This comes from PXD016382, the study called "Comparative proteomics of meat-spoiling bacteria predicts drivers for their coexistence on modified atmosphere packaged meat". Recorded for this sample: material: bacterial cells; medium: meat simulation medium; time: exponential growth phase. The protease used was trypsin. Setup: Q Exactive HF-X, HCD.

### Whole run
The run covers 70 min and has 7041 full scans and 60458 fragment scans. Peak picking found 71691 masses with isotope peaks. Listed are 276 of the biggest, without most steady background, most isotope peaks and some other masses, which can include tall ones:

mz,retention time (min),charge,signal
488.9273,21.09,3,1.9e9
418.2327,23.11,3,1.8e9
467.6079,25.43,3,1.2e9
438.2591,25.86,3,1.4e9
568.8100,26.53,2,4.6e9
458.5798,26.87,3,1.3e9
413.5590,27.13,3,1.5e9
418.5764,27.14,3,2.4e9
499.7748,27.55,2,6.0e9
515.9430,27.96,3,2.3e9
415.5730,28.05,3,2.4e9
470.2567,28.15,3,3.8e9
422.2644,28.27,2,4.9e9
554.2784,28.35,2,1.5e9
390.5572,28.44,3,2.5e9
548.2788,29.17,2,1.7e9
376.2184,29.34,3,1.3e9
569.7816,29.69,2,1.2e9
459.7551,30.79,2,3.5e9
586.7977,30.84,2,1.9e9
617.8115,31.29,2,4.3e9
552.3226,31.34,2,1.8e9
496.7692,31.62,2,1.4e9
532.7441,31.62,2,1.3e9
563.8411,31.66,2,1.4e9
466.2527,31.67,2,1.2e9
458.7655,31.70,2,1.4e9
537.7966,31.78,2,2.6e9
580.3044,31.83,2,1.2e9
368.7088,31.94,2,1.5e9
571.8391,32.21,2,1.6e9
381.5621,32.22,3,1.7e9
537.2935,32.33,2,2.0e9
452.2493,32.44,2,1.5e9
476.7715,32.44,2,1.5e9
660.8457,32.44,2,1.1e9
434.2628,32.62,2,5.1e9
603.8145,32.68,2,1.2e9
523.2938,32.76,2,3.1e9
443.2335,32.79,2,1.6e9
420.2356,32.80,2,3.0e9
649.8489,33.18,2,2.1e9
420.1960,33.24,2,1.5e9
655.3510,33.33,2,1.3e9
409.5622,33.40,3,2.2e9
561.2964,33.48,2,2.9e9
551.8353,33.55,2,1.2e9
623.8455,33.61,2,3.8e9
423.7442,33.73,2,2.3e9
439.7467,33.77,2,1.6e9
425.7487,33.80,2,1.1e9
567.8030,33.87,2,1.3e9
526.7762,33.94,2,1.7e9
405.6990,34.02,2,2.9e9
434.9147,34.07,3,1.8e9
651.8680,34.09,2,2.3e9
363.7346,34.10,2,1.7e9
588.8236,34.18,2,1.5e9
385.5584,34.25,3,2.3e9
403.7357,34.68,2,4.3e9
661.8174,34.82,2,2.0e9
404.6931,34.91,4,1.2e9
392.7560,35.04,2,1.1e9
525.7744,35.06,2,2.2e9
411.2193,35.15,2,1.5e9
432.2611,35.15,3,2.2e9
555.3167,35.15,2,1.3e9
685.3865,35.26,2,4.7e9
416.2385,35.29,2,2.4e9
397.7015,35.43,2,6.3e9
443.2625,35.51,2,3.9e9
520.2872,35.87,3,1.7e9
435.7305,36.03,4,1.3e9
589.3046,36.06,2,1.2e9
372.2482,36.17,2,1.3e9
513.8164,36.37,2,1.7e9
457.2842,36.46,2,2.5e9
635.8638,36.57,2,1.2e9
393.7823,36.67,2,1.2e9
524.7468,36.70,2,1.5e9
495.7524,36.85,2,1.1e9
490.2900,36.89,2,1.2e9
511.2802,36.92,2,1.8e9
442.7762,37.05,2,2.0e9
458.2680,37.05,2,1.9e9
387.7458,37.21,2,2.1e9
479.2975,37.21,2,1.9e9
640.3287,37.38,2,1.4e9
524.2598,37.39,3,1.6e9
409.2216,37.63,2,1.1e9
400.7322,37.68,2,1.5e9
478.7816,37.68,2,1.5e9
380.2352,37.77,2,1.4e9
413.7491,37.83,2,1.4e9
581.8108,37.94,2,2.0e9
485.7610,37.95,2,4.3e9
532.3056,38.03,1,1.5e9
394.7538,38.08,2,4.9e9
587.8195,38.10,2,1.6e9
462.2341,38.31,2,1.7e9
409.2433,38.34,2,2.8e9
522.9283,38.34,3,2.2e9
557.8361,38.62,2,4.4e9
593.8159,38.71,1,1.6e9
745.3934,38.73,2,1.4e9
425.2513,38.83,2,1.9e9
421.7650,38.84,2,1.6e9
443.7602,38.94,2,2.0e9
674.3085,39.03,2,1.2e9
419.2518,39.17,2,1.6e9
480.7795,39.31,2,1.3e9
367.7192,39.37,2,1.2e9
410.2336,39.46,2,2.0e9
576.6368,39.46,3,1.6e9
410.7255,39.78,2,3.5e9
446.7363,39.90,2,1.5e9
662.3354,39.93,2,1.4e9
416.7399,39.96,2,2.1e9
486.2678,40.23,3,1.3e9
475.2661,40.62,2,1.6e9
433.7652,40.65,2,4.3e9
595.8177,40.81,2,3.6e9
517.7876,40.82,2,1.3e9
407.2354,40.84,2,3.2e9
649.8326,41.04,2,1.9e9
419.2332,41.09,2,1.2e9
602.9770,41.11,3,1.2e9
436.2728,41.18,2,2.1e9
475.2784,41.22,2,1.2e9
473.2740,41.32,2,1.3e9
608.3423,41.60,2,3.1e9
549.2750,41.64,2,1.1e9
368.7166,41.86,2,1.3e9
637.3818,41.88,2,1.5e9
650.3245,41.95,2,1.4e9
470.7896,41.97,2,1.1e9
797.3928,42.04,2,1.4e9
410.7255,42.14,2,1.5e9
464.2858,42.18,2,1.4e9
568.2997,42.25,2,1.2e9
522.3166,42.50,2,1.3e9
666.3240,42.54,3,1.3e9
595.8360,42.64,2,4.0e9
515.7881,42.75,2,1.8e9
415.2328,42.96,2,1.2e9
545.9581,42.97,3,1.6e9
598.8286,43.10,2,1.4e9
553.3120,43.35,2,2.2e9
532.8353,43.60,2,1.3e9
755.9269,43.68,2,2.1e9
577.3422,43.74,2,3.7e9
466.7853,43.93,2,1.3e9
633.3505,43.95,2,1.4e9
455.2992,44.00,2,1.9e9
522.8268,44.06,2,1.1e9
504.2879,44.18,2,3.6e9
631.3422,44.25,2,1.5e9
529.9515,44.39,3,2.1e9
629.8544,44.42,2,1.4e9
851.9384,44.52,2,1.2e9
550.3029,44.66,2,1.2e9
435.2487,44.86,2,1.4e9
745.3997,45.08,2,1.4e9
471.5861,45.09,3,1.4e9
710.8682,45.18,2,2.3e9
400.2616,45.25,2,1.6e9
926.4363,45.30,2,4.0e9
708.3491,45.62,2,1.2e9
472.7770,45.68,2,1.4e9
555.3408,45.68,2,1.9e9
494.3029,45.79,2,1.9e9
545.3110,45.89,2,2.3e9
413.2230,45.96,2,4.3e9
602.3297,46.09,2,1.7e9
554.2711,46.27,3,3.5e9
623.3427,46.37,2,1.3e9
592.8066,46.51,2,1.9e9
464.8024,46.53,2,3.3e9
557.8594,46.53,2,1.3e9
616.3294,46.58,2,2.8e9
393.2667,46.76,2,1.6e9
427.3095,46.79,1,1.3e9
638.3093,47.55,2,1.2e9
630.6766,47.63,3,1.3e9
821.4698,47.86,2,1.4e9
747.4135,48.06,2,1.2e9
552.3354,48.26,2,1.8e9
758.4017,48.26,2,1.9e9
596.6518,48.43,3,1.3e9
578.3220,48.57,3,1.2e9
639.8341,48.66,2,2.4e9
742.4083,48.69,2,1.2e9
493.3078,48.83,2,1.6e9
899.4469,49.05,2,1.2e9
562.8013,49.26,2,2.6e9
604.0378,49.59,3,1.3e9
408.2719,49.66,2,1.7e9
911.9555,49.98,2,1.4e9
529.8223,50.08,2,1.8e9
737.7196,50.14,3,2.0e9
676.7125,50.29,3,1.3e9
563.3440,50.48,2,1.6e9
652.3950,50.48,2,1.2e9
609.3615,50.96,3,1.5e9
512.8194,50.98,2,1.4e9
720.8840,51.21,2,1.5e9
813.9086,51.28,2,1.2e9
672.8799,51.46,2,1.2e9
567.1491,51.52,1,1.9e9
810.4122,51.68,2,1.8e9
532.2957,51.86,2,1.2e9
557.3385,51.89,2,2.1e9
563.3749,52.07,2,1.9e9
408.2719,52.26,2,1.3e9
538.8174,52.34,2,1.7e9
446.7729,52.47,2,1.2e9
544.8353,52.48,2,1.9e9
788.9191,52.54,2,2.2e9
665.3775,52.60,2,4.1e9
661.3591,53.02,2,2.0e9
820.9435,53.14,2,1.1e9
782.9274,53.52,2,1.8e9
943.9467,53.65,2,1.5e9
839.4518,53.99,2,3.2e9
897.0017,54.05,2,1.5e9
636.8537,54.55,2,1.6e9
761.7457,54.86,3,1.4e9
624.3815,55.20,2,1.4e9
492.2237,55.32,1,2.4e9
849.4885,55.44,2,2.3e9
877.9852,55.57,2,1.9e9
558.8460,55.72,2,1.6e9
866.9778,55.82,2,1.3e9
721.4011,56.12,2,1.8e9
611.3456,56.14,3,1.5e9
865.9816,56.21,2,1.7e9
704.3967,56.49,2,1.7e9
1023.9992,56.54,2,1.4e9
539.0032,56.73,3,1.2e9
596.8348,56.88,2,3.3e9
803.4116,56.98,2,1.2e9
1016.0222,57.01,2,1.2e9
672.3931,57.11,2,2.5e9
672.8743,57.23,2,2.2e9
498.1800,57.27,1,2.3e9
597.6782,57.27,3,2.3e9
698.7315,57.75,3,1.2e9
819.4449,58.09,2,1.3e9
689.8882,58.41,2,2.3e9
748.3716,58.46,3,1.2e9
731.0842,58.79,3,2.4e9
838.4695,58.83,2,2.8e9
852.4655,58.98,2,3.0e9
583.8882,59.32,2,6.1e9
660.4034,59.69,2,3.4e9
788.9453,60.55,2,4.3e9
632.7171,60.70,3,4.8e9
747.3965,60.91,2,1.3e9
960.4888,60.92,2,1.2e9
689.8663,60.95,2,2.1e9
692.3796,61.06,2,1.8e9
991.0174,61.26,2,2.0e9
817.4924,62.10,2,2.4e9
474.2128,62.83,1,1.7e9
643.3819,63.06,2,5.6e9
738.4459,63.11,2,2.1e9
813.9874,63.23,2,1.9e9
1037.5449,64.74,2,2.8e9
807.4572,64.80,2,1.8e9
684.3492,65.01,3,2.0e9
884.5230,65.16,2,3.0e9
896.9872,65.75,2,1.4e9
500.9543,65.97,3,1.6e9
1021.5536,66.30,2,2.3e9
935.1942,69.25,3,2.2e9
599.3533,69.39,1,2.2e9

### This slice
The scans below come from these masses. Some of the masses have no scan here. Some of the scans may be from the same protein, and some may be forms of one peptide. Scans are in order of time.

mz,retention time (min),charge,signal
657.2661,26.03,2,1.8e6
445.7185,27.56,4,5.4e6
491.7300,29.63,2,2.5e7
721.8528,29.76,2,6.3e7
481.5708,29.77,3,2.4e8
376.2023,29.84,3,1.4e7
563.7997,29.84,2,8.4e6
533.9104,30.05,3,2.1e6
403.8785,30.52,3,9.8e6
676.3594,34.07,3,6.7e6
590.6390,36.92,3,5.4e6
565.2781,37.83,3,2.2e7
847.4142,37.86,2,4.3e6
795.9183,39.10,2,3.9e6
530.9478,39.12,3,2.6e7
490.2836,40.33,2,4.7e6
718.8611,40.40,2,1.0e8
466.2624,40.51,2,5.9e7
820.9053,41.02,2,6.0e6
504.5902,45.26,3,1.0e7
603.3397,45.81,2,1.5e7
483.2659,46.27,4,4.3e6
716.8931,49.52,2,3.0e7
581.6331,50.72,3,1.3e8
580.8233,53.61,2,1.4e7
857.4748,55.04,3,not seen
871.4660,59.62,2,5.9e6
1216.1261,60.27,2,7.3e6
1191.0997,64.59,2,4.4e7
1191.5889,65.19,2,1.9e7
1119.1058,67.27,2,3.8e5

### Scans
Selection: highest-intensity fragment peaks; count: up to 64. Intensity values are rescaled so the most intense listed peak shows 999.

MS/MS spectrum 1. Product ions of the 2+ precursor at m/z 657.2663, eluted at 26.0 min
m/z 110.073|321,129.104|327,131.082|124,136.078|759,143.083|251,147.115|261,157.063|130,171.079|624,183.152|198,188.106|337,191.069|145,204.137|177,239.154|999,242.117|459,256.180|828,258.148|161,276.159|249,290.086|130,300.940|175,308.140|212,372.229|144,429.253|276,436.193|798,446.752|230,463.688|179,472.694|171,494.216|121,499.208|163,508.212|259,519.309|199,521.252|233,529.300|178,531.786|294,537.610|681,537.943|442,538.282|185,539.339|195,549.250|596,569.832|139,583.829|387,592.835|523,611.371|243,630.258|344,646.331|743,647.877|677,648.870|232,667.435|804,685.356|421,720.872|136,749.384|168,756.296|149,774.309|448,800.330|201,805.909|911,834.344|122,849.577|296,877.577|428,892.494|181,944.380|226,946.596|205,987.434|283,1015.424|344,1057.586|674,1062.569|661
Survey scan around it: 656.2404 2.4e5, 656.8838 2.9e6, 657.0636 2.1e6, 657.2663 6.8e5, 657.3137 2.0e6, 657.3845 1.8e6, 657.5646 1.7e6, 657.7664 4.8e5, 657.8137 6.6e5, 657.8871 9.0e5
Matched peaks: 191.07 -> y2+ | 834.34 -> y7+ | 110.07 -> imm H | 136.08 -> imm Y
Peptide call: SDYNYNHQTGD
Conf.: 0.35
Could also be: n/a
Protein: Lipoteichoic acid synthase (ltaSB, A0A1D2LX46), if the peptide is right

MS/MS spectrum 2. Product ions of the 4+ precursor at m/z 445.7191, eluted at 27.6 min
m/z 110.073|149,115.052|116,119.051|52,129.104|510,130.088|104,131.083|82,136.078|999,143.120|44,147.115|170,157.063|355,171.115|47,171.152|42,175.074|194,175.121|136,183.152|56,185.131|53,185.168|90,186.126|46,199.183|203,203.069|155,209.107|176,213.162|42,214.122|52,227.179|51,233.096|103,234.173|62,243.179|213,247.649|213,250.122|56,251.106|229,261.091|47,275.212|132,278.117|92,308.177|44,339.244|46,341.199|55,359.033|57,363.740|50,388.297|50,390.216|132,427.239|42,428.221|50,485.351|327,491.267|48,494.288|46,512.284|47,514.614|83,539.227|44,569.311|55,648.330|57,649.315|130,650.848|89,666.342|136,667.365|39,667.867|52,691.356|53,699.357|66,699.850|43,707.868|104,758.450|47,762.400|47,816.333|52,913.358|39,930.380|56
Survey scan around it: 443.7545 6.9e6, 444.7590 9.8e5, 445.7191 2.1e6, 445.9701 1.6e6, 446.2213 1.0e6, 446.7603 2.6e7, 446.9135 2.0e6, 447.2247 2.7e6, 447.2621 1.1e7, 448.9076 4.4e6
Matched peaks: 147.12 -> y1+ | 275.21 -> y2+ | 388.30 -> y3+ | 485.35 -> y4+ | 243.18 -> y4++ | 758.45 -> y7+ | 512.28 -> y9++ | 569.31 -> y10++ | 650.85 -> y11++ | 707.87 -> y12++ | 203.07 -> b2+ | 129.10 -> y1-H2O+ | 130.09 -> y1-NH3+ | 699.36 -> y12-NH3++ | 175.07 -> a2+ | 339.24 -> internal PIK | 110.07 -> imm H | 136.08 -> imm Y
Peptide call: SDYNYNHQTGDPIKK
Conf.: 0.99
Could also be: n/a
Protein: Lipoteichoic acid synthase (ltaSB, A0A1D2LX46)

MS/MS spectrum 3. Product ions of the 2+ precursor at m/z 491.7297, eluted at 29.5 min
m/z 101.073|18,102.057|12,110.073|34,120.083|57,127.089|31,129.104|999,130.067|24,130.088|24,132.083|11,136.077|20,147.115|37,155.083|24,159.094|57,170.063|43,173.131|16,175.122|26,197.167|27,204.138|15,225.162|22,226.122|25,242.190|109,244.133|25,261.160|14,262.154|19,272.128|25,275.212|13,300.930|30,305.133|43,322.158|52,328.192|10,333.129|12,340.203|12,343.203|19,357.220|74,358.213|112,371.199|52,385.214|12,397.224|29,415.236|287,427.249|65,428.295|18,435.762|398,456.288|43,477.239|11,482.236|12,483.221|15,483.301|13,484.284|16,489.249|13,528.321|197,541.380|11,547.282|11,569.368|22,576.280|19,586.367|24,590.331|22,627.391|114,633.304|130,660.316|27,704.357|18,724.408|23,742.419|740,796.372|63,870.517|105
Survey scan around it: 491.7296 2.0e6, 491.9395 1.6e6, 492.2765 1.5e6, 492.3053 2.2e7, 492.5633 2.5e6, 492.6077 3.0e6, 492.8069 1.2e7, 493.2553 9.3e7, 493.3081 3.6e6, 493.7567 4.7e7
Matched peaks: 175.12 -> y1+ | 489.25 -> y4+ | 576.28 -> y5+ | 633.30 -> y6+ | 796.37 -> y7+ | 322.16 -> a2+ | 483.22 -> precursor-NH3++ | 101.07 -> imm Q | 102.06 -> imm E | 136.08 -> imm Y | 159.09 -> imm W
Peptide call: WYGSGQER
Conf.: 0.90
Could also be: n/a
Protein: Bacteriocin immunity protein (CNY62_01410, A0A291BVE8)

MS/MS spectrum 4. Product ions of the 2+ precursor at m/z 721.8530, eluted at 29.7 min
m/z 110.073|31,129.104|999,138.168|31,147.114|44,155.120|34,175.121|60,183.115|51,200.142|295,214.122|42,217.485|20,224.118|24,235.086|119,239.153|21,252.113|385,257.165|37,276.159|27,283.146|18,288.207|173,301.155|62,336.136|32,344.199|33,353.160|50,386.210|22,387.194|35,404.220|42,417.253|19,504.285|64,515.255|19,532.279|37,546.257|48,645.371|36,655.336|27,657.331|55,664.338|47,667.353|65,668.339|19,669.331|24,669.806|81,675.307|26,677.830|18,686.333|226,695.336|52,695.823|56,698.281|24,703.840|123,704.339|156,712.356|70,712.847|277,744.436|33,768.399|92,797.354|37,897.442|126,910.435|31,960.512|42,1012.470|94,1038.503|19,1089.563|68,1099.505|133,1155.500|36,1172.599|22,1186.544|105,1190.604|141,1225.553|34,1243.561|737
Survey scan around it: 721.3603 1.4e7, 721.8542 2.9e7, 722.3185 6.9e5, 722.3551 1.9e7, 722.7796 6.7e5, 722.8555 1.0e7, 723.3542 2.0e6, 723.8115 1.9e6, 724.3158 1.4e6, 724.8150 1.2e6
Matched peaks: 175.12 -> y1+ | 288.21 -> y2+ | 417.25 -> y3+ | 504.29 -> y4+ | 667.35 -> y5+ | 768.40 -> y6+ | 897.44 -> y7+ | 1012.47 -> y8+ | 1099.51 -> y9+ | 1186.54 -> y10+ | 1243.56 -> y11+ | 686.33 -> y12++ | 200.14 -> b2+ | 257.17 -> b3+ | 344.20 -> b4+ | 546.26 -> b6+ | 675.31 -> b7+ | 1155.50 -> b11+ | 1225.55 -> y11-H2O+ | 183.12 -> b2-NH3+ | 239.15 -> b3-H2O+ | 712.85 -> precursor-H2O++
Peptide call: AKGSSDETYSELR
Conf.: 0.99
Could also be: n/a
Protein: Probable transcriptional regulatory protein BTBSAS_20171 (BTBSAS_20171, A0A2X0RQ60)
Looks chimeric with: NHTETDVLQQEK (2+, m/z 721.36): 147.11 -> y1+ | 252.11 -> b2+ | 276.16 -> y2+ | 353.16 -> b3+ | 404.22 -> y3+ | 532.28 -> y4+ | 698.28 -> b6+ | 744.44 -> y6+ | 797.35 -> b7+ | 910.44 -> b8+ | 960.51 -> y8+ | 1038.50 -> b9+ | 1089.56 -> y9+ | 1190.60 -> y10+

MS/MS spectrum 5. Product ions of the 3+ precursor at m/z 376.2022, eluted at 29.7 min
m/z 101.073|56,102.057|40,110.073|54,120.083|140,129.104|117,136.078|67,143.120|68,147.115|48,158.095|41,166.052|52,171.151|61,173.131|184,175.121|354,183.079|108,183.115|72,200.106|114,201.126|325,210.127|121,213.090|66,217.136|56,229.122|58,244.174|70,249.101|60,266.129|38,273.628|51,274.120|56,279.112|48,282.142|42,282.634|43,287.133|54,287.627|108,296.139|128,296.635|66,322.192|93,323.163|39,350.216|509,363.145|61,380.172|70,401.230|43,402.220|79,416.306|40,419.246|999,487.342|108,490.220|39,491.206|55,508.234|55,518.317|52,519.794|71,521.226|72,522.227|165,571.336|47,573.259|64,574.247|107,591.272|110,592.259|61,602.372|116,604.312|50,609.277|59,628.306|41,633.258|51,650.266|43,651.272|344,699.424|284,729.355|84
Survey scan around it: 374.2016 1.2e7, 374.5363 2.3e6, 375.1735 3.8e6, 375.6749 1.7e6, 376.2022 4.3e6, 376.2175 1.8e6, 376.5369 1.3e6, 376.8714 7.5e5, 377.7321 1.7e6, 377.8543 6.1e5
Matched peaks: 175.12 -> y1+ | 322.19 -> y2+ | 419.25 -> y3+ | 210.13 -> y3++ | 518.32 -> y4+ | 266.13 -> b2+ | 380.17 -> b3+ | 508.23 -> b4+ | 609.28 -> b5+ | 158.10 -> y1-NH3+ | 402.22 -> y3-NH3+ | 249.10 -> b2-NH3+ | 363.15 -> b3-NH3+ | 490.22 -> b4-H2O+ | 491.21 -> b4-NH3+ | 591.27 -> b5-H2O+ | 592.26 -> b5-NH3+ | 296.14 -> b5-H2O++ | 296.64 -> b5-NH3++ | 101.07 -> a1+ | 110.07 -> imm H | 120.08 -> imm F
Peptide call: QHNQTVPFR
Conf.: 0.99
Could also be: n/a
Protein: Lipoteichoic acid synthase (ltaSB, A0A1D2LX46)
Looks chimeric with: AQEVPDAIRK (3+, m/z 376.22): 147.12 -> y1+ | 200.11 -> b2+ | 416.31 -> y3+ | 487.34 -> y4+ | 602.37 -> y5+ | 699.42 -> y6+

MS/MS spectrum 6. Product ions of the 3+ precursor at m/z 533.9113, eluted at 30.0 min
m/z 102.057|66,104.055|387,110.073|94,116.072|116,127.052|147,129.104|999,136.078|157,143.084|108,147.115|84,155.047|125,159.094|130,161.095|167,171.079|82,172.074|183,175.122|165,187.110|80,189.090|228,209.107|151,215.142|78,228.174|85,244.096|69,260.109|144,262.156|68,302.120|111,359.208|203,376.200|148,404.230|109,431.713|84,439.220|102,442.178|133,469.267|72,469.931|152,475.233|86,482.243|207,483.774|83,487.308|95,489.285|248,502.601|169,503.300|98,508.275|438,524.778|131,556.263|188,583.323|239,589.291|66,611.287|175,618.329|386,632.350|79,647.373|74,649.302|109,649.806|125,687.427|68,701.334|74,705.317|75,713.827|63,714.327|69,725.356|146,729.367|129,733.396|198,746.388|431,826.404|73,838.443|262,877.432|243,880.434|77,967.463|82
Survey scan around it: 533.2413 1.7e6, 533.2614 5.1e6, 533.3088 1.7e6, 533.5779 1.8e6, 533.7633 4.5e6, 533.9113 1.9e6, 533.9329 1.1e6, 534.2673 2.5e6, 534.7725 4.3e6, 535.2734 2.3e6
Matched peaks: no ion series assigned
Peptide call: none found

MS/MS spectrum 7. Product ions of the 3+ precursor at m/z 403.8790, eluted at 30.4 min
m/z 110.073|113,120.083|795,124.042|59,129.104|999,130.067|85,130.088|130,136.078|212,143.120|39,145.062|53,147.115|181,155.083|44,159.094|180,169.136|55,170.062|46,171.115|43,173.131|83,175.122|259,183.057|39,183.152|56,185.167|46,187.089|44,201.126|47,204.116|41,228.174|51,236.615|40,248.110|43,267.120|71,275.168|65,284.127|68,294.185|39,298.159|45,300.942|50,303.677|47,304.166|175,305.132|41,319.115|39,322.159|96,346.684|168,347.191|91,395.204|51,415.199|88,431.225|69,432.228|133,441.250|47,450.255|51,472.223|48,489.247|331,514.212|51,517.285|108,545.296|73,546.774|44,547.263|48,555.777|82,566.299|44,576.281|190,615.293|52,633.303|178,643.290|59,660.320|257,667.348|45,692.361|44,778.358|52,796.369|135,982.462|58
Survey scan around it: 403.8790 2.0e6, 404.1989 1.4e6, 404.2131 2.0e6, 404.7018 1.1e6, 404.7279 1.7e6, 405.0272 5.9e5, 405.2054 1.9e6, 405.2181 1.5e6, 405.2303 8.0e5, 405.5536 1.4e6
Compared with scan 3, the neutral mass is about 227.17 Da heavier. Recurring here: scan 3's y1+, y4+, y5+, y6+ and y7+.
Matched peaks: 175.12 -> y1+ | 304.17 -> y2+ | 432.23 -> y3+ | 489.25 -> y4+ | 576.28 -> y5+ | 633.30 -> y6+ | 796.37 -> y7+ | 555.78 -> y9++ | 228.17 -> b2+ | 415.20 -> y3-NH3+ | 472.22 -> y4-NH3+ | 236.62 -> y4-NH3++ | 615.29 -> y6-H2O+ | 778.36 -> y7-H2O+ | 546.77 -> y9-H2O++ | 547.26 -> y9-NH3++ | 136.08 -> imm Y | 159.09 -> imm W
Peptide call: VKWYGSGQER
Conf.: 0.99
Could also be: n/a
Protein: Bacteriocin immunity protein (CNY62_01410, A0A291BVE8)

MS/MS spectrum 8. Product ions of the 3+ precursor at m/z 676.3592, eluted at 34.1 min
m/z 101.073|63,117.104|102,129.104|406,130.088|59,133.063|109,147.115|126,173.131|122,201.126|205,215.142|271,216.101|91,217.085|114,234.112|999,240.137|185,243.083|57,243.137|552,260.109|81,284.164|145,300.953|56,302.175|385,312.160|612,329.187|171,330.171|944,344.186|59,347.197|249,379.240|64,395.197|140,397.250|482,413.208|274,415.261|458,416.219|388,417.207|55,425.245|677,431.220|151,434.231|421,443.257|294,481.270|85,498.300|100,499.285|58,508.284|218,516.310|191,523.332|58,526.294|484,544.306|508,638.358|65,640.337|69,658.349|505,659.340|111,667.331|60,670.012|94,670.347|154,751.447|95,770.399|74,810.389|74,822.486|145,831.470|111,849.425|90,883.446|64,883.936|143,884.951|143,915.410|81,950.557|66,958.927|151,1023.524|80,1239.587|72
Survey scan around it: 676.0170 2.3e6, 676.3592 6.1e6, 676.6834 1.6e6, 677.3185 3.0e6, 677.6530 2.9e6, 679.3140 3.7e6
Matched peaks: 147.12 -> y1+ | 523.33 -> y4+ | 638.36 -> y5+ | 751.45 -> y6+ | 822.49 -> y7+ | 770.40 -> y14++ | 849.43 -> y16++ | 884.95 -> y17++ | 329.19 -> b3+ | 416.22 -> b4+ | 129.10 -> y1-H2O+ | 130.09 -> y1-NH3+ | 240.14 -> b2-H2O+ | 312.16 -> b3-NH3+ | 670.01 -> precursor-H2O+++ | 670.35 -> precursor-NH3+++ | 101.07 -> imm Q
Peptide call: EKASASGTDTQQALDFTKK via the M+1 peak
Conf.: 0.90
Could also be: n/a
Protein: Lipoteichoic acid synthase (ltaSB, A0A1D2LX46)

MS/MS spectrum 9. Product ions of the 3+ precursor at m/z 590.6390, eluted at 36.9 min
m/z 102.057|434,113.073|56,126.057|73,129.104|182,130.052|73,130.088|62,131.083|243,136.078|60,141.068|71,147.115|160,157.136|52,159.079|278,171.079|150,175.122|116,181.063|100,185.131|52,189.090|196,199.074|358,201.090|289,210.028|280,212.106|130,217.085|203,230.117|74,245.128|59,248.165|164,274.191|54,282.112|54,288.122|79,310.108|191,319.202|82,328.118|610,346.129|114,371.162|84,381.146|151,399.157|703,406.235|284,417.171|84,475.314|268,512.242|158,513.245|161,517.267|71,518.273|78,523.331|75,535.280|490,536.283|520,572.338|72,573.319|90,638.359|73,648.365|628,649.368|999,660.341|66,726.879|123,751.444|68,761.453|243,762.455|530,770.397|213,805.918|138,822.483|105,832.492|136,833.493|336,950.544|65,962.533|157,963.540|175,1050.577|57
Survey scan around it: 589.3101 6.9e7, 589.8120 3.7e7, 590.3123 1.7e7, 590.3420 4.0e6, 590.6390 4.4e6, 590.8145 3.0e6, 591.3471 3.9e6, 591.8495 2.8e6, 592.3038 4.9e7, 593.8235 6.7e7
Matched peaks: 147.12 -> y1+ | 523.33 -> y4+ | 638.36 -> y5+ | 751.44 -> y6+ | 822.48 -> y7+ | 950.54 -> y8+ | 726.88 -> y13++ | 770.40 -> y14++ | 805.92 -> y15++ | 159.08 -> b2+ | 230.12 -> b3+ | 129.10 -> y1-H2O+ | 130.09 -> y1-NH3+ | 141.07 -> b2-H2O+ | 212.11 -> b3-H2O+ | 131.08 -> a2+
Peptide call: ASASGTDTQQALDFTKK via the M+1 peak
Conf.: 0.99
Could also be: n/a
Protein: Lipoteichoic acid synthase (ltaSB, A0A1D2LX46)

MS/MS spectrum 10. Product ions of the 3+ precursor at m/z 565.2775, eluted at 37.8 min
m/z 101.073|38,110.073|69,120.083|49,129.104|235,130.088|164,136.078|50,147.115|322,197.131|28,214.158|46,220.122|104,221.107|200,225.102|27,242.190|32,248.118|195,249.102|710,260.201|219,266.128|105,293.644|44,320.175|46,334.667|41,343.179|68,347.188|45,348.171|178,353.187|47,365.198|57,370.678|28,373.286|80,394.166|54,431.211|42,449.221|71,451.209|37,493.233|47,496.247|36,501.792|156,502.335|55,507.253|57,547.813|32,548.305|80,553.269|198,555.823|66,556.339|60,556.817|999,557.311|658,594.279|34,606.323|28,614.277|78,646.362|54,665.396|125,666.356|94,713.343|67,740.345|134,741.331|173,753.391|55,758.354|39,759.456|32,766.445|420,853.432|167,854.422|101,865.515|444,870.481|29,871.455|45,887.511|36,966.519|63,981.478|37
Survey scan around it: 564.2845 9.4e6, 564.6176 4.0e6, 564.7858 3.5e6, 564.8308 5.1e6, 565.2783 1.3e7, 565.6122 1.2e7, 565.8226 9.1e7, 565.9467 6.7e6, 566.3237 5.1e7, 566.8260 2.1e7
Matched peaks: 147.12 -> y1+ | 496.25 -> y4+ | 553.27 -> y5+ | 666.36 -> y6+ | 753.39 -> y7+ | 981.48 -> y9+ | 451.21 -> b4+ | 614.28 -> b5+ | 713.34 -> b6+ | 129.10 -> y1-H2O+ | 130.09 -> y1-NH3+ | 348.17 -> b6-H2O++ | 101.07 -> imm Q | 110.07 -> imm H | 120.08 -> imm F | 136.08 -> imm Y
Peptide call: AQHNYVNNSLGFSDK
Conf.: 0.99
Could also be: n/a
Protein: Lipoteichoic acid synthase (ltaSB, A0A1D2LX46)
Looks chimeric with: QHVTYEILK (2+, m/z 565.82): 260.20 -> y2+ | 266.13 -> b2+ | 365.20 -> b3+ | 373.29 -> y3+ | 665.40 -> y5+ | 758.35 -> b6+ | 766.45 -> y6+ | 865.52 -> y7+

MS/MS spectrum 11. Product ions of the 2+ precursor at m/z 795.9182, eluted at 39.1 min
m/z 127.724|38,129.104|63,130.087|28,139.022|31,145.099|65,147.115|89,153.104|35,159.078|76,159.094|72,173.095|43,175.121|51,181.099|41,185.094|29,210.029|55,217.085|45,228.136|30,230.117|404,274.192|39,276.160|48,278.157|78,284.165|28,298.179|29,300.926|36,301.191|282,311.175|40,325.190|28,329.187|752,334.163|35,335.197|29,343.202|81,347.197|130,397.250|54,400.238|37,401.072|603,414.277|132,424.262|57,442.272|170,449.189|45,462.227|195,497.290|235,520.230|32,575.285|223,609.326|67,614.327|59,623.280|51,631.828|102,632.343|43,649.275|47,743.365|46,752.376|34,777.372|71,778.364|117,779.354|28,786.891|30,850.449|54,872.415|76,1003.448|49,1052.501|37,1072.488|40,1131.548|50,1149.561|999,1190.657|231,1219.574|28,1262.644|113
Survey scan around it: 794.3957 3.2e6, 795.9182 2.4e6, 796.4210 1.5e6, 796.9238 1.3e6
Matched peaks: 147.12 -> y1+ | 278.16 -> y2+ | 623.28 -> y5+ | 850.45 -> y7+ | 1052.50 -> y9+ | 1149.56 -> y10+ | 575.29 -> y10++ | 1262.64 -> y11+ | 631.83 -> y11++ | 159.08 -> b2+ | 230.12 -> b3+ | 329.19 -> b4+ | 442.27 -> b5+ | 129.10 -> y1-H2O+ | 130.09 -> y1-NH3+ | 1131.55 -> y10-H2O+ | 311.18 -> b4-H2O+ | 424.26 -> b5-H2O+ | 301.19 -> a4+ | 414.28 -> a5+ | 185.09 -> internal PS | 217.09 -> internal TD | 228.14 -> internal GAV | 298.18 -> internal IPS | 343.20 -> internal DKV | 397.25 -> internal VIPS
Peptide call: TGAVIPSDKVTDEMK
Conf.: 0.99
Could also be: n/a
Protein: Lipoteichoic acid synthase (ltaSB, A0A1D2LX46)

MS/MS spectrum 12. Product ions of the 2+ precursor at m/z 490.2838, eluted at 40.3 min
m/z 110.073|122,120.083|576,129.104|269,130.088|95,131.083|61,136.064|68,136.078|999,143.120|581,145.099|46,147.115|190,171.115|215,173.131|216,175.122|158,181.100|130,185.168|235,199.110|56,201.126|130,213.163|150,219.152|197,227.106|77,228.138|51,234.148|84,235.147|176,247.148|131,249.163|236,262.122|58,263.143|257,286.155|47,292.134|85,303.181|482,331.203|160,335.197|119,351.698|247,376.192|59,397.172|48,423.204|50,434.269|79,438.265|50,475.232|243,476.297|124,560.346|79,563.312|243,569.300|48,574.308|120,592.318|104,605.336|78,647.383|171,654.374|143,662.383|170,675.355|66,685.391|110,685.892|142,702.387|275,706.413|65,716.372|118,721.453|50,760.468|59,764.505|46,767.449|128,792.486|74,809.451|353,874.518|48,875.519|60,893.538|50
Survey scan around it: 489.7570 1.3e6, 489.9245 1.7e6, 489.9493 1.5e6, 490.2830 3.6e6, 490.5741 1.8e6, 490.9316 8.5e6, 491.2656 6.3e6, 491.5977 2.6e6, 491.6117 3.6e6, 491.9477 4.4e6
Matched peaks: 147.12 -> y1+ | 234.15 -> y2+ | 335.20 -> y3+ | 434.27 -> y4+ | 563.31 -> y5+ | 662.38 -> y6+ | 809.45 -> y7+ | 171.12 -> b2+ | 129.10 -> y1-H2O+ | 130.09 -> y1-NH3+ | 143.12 -> a2+ | 376.19 -> internal FVE | 120.08 -> imm F
Peptide call: AVFVEVTSK
Conf.: 0.99
Could also be: n/a
Protein: Glutamine ABC transporter (Glutamine-binding lipoprotein) (glnH, A0A2X0S2C1)
Looks chimeric with: YQSAFNLSADKVK (3+, m/z 490.93): 292.13 -> b2+ | 560.35 -> y5+ | 647.38 -> y6+ | 760.47 -> y7+ | 874.52 -> y8+

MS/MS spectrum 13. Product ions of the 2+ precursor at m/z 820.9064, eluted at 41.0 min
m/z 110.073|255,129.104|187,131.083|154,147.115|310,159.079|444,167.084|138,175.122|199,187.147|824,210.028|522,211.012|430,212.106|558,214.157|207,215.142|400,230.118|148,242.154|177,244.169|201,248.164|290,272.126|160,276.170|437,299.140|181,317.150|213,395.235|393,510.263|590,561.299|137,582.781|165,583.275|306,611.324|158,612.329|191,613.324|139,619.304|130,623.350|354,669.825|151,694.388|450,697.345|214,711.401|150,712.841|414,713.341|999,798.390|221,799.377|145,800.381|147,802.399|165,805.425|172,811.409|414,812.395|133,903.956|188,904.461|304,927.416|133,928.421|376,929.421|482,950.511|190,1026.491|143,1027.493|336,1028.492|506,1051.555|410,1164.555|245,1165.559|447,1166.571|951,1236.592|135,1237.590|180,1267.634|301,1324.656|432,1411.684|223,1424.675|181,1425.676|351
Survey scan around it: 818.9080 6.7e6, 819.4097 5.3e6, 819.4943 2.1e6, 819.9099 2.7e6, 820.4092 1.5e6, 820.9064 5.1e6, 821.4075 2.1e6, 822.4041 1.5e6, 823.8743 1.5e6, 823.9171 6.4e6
Matched peaks: 147.12 -> y1+ | 248.16 -> y2+ | 395.24 -> y3+ | 510.26 -> y4+ | 623.35 -> y5+ | 694.39 -> y6+ | 950.51 -> y8+ | 1051.56 -> y9+ | 1267.63 -> y11+ | 1324.66 -> y12+ | 1411.68 -> y13+ | 159.08 -> b2+ | 230.12 -> b3+ | 317.15 -> b4+ | 129.10 -> y1-H2O+ | 805.43 -> y7-NH3+ | 697.35 -> y13-H2O++ | 212.11 -> b3-H2O+ | 299.14 -> b4-H2O+ | 131.08 -> a2+ | 812.40 -> precursor-NH3++
Peptide call: ASASGTDTQQALDFTK
Conf.: 0.99
Could also be: n/a
Protein: Lipoteichoic acid synthase (ltaSB, A0A1D2LX46)

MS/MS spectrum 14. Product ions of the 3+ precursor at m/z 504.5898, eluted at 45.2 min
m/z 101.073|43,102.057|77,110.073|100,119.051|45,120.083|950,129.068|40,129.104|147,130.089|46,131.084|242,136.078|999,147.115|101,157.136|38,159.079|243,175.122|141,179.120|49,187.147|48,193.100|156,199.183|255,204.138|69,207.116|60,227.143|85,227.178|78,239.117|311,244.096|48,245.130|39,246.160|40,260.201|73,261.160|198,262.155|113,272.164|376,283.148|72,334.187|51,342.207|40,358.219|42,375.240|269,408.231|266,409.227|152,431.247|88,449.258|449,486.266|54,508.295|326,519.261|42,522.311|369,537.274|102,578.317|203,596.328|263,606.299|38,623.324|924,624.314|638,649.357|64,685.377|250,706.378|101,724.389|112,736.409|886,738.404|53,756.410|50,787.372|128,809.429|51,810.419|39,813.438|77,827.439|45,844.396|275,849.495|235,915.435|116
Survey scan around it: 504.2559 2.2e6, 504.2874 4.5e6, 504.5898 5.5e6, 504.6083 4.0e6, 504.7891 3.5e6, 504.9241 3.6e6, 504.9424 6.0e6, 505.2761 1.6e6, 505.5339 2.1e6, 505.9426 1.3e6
Matched peaks: no ion series assigned
Peptide call: no reliable match

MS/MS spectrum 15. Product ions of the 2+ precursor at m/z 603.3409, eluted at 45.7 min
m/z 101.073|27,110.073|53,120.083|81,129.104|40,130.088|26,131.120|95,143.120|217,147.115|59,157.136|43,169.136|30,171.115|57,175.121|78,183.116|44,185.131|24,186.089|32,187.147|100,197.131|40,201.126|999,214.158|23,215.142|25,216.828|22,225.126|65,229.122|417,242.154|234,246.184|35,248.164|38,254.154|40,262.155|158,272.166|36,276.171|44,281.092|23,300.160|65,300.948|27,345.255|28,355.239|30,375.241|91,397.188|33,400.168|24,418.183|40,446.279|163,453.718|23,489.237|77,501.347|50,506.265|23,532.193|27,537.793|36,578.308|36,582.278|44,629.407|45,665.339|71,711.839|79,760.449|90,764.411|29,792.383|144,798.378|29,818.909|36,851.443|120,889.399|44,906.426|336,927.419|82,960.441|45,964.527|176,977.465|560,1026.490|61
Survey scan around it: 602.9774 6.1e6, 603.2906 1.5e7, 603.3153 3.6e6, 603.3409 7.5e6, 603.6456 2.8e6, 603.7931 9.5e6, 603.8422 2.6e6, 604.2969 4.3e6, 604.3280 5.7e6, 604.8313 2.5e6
Matched peaks: 147.12 -> y1+ | 248.16 -> y2+ | 578.31 -> y5+ | 665.34 -> y6+ | 764.41 -> y7+ | 851.44 -> y8+ | 964.53 -> y9+ | 242.15 -> b2+ | 355.24 -> b3+ | 129.10 -> y1-H2O+ | 130.09 -> y1-NH3+ | 537.79 -> y10-H2O++ | 225.13 -> b2-NH3+ | 214.16 -> a2+ | 101.07 -> imm Q
Peptide call: LQLSVSGC[Carbamidomethyl]LTK
Conf.: 0.99
Could also be: n/a
Protein: Bacteriocin immunity protein (CNY62_01410, A0A291BVE8)
Looks chimeric with: GITISTAHVEYETETR (3+, m/z 602.98): 171.12 -> b2+ | 175.12 -> y1+ | 272.17 -> b3+ | 276.17 -> y2+ | 506.27 -> y4+ | 798.38 -> y6+ | 927.42 -> y7+ | 1026.49 -> y8+

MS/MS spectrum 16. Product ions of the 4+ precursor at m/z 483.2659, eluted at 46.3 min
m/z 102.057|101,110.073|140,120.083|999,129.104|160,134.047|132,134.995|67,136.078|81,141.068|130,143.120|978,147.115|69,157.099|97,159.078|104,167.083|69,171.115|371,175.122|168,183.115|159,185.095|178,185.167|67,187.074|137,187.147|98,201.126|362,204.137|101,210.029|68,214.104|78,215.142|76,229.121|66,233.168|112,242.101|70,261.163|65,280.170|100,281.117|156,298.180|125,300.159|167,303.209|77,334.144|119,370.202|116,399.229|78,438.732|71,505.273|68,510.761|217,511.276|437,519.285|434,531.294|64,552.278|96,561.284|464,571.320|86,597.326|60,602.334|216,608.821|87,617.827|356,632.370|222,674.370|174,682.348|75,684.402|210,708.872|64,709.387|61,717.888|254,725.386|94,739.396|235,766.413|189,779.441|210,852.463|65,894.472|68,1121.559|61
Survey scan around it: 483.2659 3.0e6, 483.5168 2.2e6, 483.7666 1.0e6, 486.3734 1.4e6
Matched peaks: 175.12 -> y1+ | 531.29 -> y4+ | 602.33 -> y5+ | 739.40 -> y6+ | 370.20 -> y6++ | 438.73 -> y7++ | 510.76 -> y9++ | 1121.56 -> y10+ | 561.28 -> y10++ | 617.83 -> y11++ | 674.37 -> y12++ | 717.89 -> y13++ | 766.41 -> y14++ | 511.28 -> y14+++ | 171.12 -> b2+ | 300.16 -> b3+ | 399.23 -> b4+ | 505.27 -> b15+++ | 552.28 -> y10-H2O++ | 608.82 -> y11-H2O++ | 143.12 -> a2+ | 157.10 -> internal PS-CO | 167.08 -> internal PS-H2O | 183.12 -> internal SI-H2O | 185.10 -> internal PS | 187.15 -> internal LT-CO | 201.13 -> internal SI | 215.14 -> internal LT | 229.12 -> internal EV | 280.17 -> internal PSI-H2O | 298.18 -> internal PSI | 102.06 -> imm E | 110.07 -> imm H
Peptide call: GLEVPSILTSGHHANIER
Conf.: 0.99
Could also be: n/a
Protein: tRNA (guanine-N(1)-)-methyltransferase (trmD, A0A1D2LVN2)

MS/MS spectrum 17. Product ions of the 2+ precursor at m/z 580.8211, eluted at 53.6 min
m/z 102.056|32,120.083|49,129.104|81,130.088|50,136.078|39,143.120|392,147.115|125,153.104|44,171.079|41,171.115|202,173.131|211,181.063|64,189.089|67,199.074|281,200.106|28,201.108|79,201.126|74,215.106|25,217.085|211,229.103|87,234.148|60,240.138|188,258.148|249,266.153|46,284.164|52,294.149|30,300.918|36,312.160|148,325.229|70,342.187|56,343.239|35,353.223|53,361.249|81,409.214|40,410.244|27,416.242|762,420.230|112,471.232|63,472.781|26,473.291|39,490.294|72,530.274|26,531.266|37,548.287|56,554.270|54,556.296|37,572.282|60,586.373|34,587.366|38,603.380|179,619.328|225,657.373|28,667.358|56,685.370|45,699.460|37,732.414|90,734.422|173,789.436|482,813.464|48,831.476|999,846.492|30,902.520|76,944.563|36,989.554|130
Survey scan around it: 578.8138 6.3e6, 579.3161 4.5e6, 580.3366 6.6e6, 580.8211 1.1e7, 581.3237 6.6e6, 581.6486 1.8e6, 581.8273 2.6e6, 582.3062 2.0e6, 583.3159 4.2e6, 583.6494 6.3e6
Matched peaks: 147.12 -> y1+ | 361.25 -> y3+ | 490.29 -> y4+ | 603.38 -> y5+ | 734.42 -> y6+ | 831.48 -> y7+ | 416.24 -> y7++ | 944.56 -> y8+ | 472.78 -> y8++ | 217.09 -> b2+ | 129.10 -> y1-H2O+ | 130.09 -> y1-NH3+ | 343.24 -> y3-H2O+ | 813.46 -> y7-H2O+ | 199.07 -> b2-H2O+ | 312.16 -> b3-H2O+ | 409.21 -> b4-H2O+ | 102.06 -> a1+ | 189.09 -> a2+ | 173.13 -> internal SI-CO | 201.11 -> internal PM-CO | 201.13 -> internal SI | 229.10 -> internal PM | 342.19 -> internal IPM | 471.23 -> internal PMLE | 572.28 -> internal PMLET | 685.37 -> internal PMLETL
Peptide call: ESIPMLETLK
Conf.: 0.90
Could also be: n/a
Protein: Lipoteichoic acid synthase (ltaSB, A0A1D2LX46)
Looks chimeric with: GLSLGIAQWSK (2+, m/z 580.34): 171.12 -> b2+ | 234.15 -> y2+ | 258.15 -> b3+ | 420.23 -> y3+ | 548.29 -> y4+ | 619.33 -> y5+ | 732.41 -> y6+ | 789.44 -> y7+ | 902.52 -> y8+ | 989.55 -> y9+

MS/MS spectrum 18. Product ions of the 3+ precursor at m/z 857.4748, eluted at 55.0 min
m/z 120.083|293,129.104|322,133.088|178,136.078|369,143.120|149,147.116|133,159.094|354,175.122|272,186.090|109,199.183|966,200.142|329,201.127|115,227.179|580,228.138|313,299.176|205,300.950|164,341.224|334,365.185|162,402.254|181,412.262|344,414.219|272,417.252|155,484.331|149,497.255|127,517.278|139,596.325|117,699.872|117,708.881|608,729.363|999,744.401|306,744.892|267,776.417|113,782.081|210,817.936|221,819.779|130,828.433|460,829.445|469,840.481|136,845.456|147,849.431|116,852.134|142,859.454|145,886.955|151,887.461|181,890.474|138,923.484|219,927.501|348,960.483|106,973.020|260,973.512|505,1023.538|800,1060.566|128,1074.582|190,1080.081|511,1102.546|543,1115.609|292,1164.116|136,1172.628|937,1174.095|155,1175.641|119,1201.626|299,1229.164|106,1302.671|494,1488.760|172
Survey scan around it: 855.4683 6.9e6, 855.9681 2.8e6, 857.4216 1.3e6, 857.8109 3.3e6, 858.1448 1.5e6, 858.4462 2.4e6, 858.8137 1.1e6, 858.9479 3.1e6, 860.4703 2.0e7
Matched peaks: 175.12 -> y1+ | 923.48 -> y15++ | 973.02 -> y16++ | 1023.54 -> y17++ | 1080.08 -> y18++ | 1115.61 -> y19++ | 1172.63 -> y20++ | 782.08 -> y20+++ | 1229.16 -> y21++ | 819.78 -> y21+++ | 227.18 -> b2+ | 341.22 -> b3+ | 412.26 -> b4+ | 1164.12 -> y20-NH3++ | 199.18 -> a2+ | 299.18 -> internal INA | 120.08 -> imm F | 136.08 -> imm Y
Peptide call: IINALTVENHRPLVSIFEEGYR
Conf.: 0.90
Could also be: n/a
Protein: Bacteriocin immunity protein (CNY62_01410, A0A291BVE8)
Looks chimeric with: NLWTVEQEEAVIER (2+, m/z 858.45): 228.14 -> b2+ | 414.22 -> b3+ | 417.25 -> y3+ | 973.51 -> y8+ | 1201.63 -> y10+ | 1302.67 -> y11+ | 1488.76 -> y12+

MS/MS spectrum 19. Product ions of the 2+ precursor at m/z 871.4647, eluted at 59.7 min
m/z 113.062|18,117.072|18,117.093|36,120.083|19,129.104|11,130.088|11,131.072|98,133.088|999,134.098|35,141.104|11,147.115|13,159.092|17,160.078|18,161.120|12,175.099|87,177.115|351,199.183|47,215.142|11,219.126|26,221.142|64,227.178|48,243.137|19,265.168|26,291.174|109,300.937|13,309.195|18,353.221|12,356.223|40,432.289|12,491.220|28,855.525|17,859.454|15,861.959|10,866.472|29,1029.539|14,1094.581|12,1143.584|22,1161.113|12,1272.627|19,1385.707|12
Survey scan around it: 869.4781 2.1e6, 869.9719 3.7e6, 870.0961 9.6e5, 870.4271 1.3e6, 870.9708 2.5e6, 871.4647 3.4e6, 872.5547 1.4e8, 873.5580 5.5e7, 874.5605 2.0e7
Matched peaks: 147.12 -> y1+ | 432.29 -> y4+ | 866.47 -> y8+ | 1029.54 -> y9+ | 1143.58 -> y10+ | 1272.63 -> y11+ | 1385.71 -> y12+ | 227.18 -> b2+ | 356.22 -> b3+ | 129.10 -> y1-H2O+ | 130.09 -> y1-NH3+ | 199.18 -> a2+ | 861.96 -> precursor-H2O++ | 120.08 -> imm F
Peptide call: ILELENYSEAFTALK via the M+1 peak
Conf.: 0.90
Could also be: n/a
Protein: Glutamine ABC transporter (Glutamine-binding lipoprotein) (glnH, A0A2X0S2C1)

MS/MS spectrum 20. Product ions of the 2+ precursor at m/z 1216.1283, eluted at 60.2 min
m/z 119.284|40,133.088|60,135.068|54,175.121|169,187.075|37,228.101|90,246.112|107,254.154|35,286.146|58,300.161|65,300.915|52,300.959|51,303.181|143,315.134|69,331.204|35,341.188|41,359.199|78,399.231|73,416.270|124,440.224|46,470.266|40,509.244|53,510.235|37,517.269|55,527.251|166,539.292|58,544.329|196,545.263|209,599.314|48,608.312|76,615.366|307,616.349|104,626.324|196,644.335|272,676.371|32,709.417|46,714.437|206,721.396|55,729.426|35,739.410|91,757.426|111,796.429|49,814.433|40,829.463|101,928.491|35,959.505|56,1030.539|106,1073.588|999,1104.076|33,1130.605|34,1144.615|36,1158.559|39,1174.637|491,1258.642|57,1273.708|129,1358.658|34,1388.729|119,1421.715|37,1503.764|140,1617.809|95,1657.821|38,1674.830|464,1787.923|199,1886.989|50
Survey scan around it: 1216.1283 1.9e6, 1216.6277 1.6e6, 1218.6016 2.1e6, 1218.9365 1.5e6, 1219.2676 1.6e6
Matched peaks: 175.12 -> y1+ | 303.18 -> y2+ | 416.27 -> y3+ | 544.33 -> y4+ | 615.37 -> y5+ | 714.44 -> y6+ | 829.46 -> y7+ | 1073.59 -> y9+ | 1174.64 -> y10+ | 1273.71 -> y11+ | 1388.73 -> y12+ | 1503.76 -> y13+ | 1617.81 -> y14+ | 1674.83 -> y15+ | 1787.92 -> y16+ | 1886.99 -> y17+ | 246.11 -> b3+ | 359.20 -> b4+ | 545.26 -> b6+ | 644.34 -> b7+ | 757.43 -> b8+ | 928.49 -> b10+ | 1358.66 -> b14+ | 959.51 -> y8-NH3+ | 228.10 -> b3-H2O+ | 341.19 -> b4-H2O+ | 527.25 -> b6-H2O+ | 626.32 -> b7-H2O+ | 739.41 -> b8-H2O+ | 796.43 -> b9-H2O+ | 331.20 -> a4+ | 517.27 -> a6+ | 729.43 -> a8+ | 187.08 -> internal GE | 286.15 -> internal GEV | 300.16 -> internal LGE | 399.23 -> internal LGEV
Peptide call: SSALGEVLGNDDVTPFDVAQLQR
Conf.: 0.99
Could also be: n/a
Protein: Lipoteichoic acid synthase (ltaSB, A0A1D2LX46)

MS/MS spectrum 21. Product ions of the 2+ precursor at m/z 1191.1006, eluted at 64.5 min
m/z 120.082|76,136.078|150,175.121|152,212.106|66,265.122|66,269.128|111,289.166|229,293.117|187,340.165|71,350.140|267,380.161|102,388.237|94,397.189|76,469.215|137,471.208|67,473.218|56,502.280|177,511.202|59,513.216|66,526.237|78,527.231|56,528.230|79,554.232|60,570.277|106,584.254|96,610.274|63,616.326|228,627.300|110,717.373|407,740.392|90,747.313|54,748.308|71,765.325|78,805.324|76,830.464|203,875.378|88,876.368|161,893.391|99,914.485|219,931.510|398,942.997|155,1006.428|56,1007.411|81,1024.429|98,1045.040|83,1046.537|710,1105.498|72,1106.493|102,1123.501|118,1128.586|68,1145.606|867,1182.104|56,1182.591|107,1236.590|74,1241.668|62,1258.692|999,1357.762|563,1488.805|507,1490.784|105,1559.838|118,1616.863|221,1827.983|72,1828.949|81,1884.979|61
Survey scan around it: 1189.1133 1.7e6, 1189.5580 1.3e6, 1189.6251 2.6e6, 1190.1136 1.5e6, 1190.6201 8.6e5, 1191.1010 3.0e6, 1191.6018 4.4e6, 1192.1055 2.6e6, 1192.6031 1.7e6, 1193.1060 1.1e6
Matched peaks: 175.12 -> y1+ | 289.17 -> y2+ | 388.24 -> y3+ | 502.28 -> y4+ | 616.33 -> y5+ | 717.37 -> y6+ | 830.46 -> y7+ | 931.51 -> y8+ | 1046.54 -> y9+ | 1145.61 -> y10+ | 1258.69 -> y11+ | 1357.76 -> y12+ | 1488.81 -> y13+ | 1559.84 -> y14+ | 1616.86 -> y15+ | 914.49 -> y17++ | 1884.98 -> y18+ | 943.00 -> y18++ | 1045.04 -> y20++ | 293.12 -> b2+ | 350.14 -> b3+ | 554.23 -> b5+ | 765.33 -> b7+ | 893.39 -> b9+ | 1024.43 -> b10+ | 1123.50 -> b11+ | 1236.59 -> b12+ | 1128.59 -> y10-NH3+ | 1241.67 -> y11-NH3+ | 747.31 -> b7-H2O+ | 748.31 -> b7-NH3+ | 805.32 -> b8-NH3+ | 875.38 -> b9-H2O+ | 876.37 -> b9-NH3+ | 1006.43 -> b10-H2O+ | 1007.41 -> b10-NH3+ | 1105.50 -> b11-H2O+ | 265.12 -> a2+ | 526.24 -> a5+ | 1182.59 -> precursor-NH3++ | 212.11 -> internal PN | 269.13 -> internal GPN | 340.17 -> internal PNGA | 471.21 -> internal PNGAM | 570.28 -> internal PNGAMV | 120.08 -> imm F | 136.08 -> imm Y
Peptide call: YEGFGPNGAMVIVDTLTNNVNR
Conf.: 0.99
Could also be: n/a
Protein: Probable transcriptional regulatory protein BTBSAS_20171 (BTBSAS_20171, A0A2X0RQ60)

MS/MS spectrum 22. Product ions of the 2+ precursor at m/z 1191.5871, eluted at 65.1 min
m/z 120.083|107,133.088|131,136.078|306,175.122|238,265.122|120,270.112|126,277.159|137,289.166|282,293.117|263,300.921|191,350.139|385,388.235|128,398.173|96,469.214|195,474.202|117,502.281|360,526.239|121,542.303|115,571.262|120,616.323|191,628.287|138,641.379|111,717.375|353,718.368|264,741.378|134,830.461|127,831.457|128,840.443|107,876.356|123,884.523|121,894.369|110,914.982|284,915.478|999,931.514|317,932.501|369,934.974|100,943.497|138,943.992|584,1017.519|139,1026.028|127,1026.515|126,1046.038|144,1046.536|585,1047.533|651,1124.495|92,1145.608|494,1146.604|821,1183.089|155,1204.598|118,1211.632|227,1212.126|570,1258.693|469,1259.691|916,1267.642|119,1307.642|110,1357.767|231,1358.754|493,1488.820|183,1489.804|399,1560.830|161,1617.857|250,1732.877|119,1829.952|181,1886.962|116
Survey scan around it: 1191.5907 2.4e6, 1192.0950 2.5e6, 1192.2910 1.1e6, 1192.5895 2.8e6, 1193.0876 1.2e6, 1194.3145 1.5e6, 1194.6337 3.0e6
Matched peaks: no ion series assigned
Peptide call: no confident match

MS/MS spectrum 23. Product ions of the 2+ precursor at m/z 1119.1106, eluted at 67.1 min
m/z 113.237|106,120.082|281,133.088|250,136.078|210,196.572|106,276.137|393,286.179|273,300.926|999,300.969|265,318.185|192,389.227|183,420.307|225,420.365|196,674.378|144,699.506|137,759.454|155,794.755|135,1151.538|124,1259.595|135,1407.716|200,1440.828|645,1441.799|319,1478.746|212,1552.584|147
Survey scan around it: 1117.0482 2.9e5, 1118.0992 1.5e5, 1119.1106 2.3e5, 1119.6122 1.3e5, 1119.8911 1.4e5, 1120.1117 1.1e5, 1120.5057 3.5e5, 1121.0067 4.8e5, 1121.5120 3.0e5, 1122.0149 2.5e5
Matched peaks: 674.38 -> y6+ | 1407.72 -> y13+ | 1478.75 -> y14+ | 318.19 -> b3+ | 759.45 -> b7+ | 120.08 -> imm F
Peptide call: LFGLTNIATGEIEGFDIDIAK
Conf.: 0.60
Could also be: n/a
Protein: Glutamine ABC transporter (Glutamine-binding lipoprotein) (glnH, A0A2X0S2C1), if the peptide is right

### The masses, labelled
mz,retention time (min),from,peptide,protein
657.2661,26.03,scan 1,SDYNYNHQTGD (only a guess),"ltaSB, if the peptide is right"
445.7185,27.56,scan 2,SDYNYNHQTGDPIKK,ltaSB
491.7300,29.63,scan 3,WYGSGQER,Bacteriocin immunity protein (A0A291BVE8)
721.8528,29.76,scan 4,AKGSSDETYSELR,Probable transcriptional regulatory protein BTBSAS_20171 (A0A2X0RQ60)
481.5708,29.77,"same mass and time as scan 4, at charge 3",AKGSSDETYSELR,Probable transcriptional regulatory protein BTBSAS_20171 (A0A2X0RQ60)
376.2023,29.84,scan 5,QHNQTVPFR,ltaSB
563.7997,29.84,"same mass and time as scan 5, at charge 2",QHNQTVPFR,ltaSB
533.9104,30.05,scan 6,unknown,-
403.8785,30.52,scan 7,VKWYGSGQER,Bacteriocin immunity protein (A0A291BVE8)
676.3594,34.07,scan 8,EKASASGTDTQQALDFTKK via the M+1 peak,ltaSB
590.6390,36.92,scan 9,ASASGTDTQQALDFTKK via the M+1 peak,ltaSB
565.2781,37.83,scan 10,AQHNYVNNSLGFSDK,ltaSB
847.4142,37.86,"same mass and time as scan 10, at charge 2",AQHNYVNNSLGFSDK,ltaSB
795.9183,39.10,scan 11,TGAVIPSDKVTDEMK,ltaSB
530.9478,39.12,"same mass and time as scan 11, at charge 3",TGAVIPSDKVTDEMK,ltaSB
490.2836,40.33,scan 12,AVFVEVTSK,glnH
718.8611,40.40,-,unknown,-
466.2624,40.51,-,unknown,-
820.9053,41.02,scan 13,ASASGTDTQQALDFTK,ltaSB
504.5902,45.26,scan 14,unknown,-
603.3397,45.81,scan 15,LQLSVSGC[Carbamidomethyl]LTK,Bacteriocin immunity protein (A0A291BVE8)
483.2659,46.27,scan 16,GLEVPSILTSGHHANIER,trmD
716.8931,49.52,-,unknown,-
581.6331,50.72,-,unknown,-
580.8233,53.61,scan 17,ESIPMLETLK,ltaSB
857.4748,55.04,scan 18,IINALTVENHRPLVSIFEEGYR,Bacteriocin immunity protein (A0A291BVE8)
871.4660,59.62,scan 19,ILELENYSEAFTALK via the M+1 peak,glnH
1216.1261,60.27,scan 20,SSALGEVLGNDDVTPFDVAQLQR,ltaSB
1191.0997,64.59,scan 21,YEGFGPNGAMVIVDTLTNNVNR,Probable transcriptional regulatory protein BTBSAS_20171 (A0A2X0RQ60)
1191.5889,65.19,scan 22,unknown,-
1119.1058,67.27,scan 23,LFGLTNIATGEIEGFDIDIAK (uncertain),"glnH, if the peptide is right"

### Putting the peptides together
- Scans 2, 5, 8, 9, 10, 11, 13, 17 and 20: 9 peptides of Lipoteichoic acid synthase (ltaSB, A0A1D2LX46). These scans cover residues 217-235, 396-405, 486-508, 558-566, 587-616 and 637-651 of its 657 residues. Scan 1 may belong here too.
- Scans 3, 7, 15 and 18: 4 peptides of Bacteriocin immunity protein (CNY62_01410, A0A291BVE8). These scans cover residues 11-20, 31-52 and 68-78 of its 104 residues.
- Scans 4 and 21: 2 peptides of Probable transcriptional regulatory protein BTBSAS_20171 (BTBSAS_20171, A0A2X0RQ60). These scans cover residues 71-105 of its 239 residues.
- Scans 12 and 19: 2 peptides of Glutamine ABC transporter (Glutamine-binding lipoprotein) (glnH, A0A2X0S2C1). These scans cover residues 81-89 and 171-185 of its 261 residues. Scan 23 may belong here too.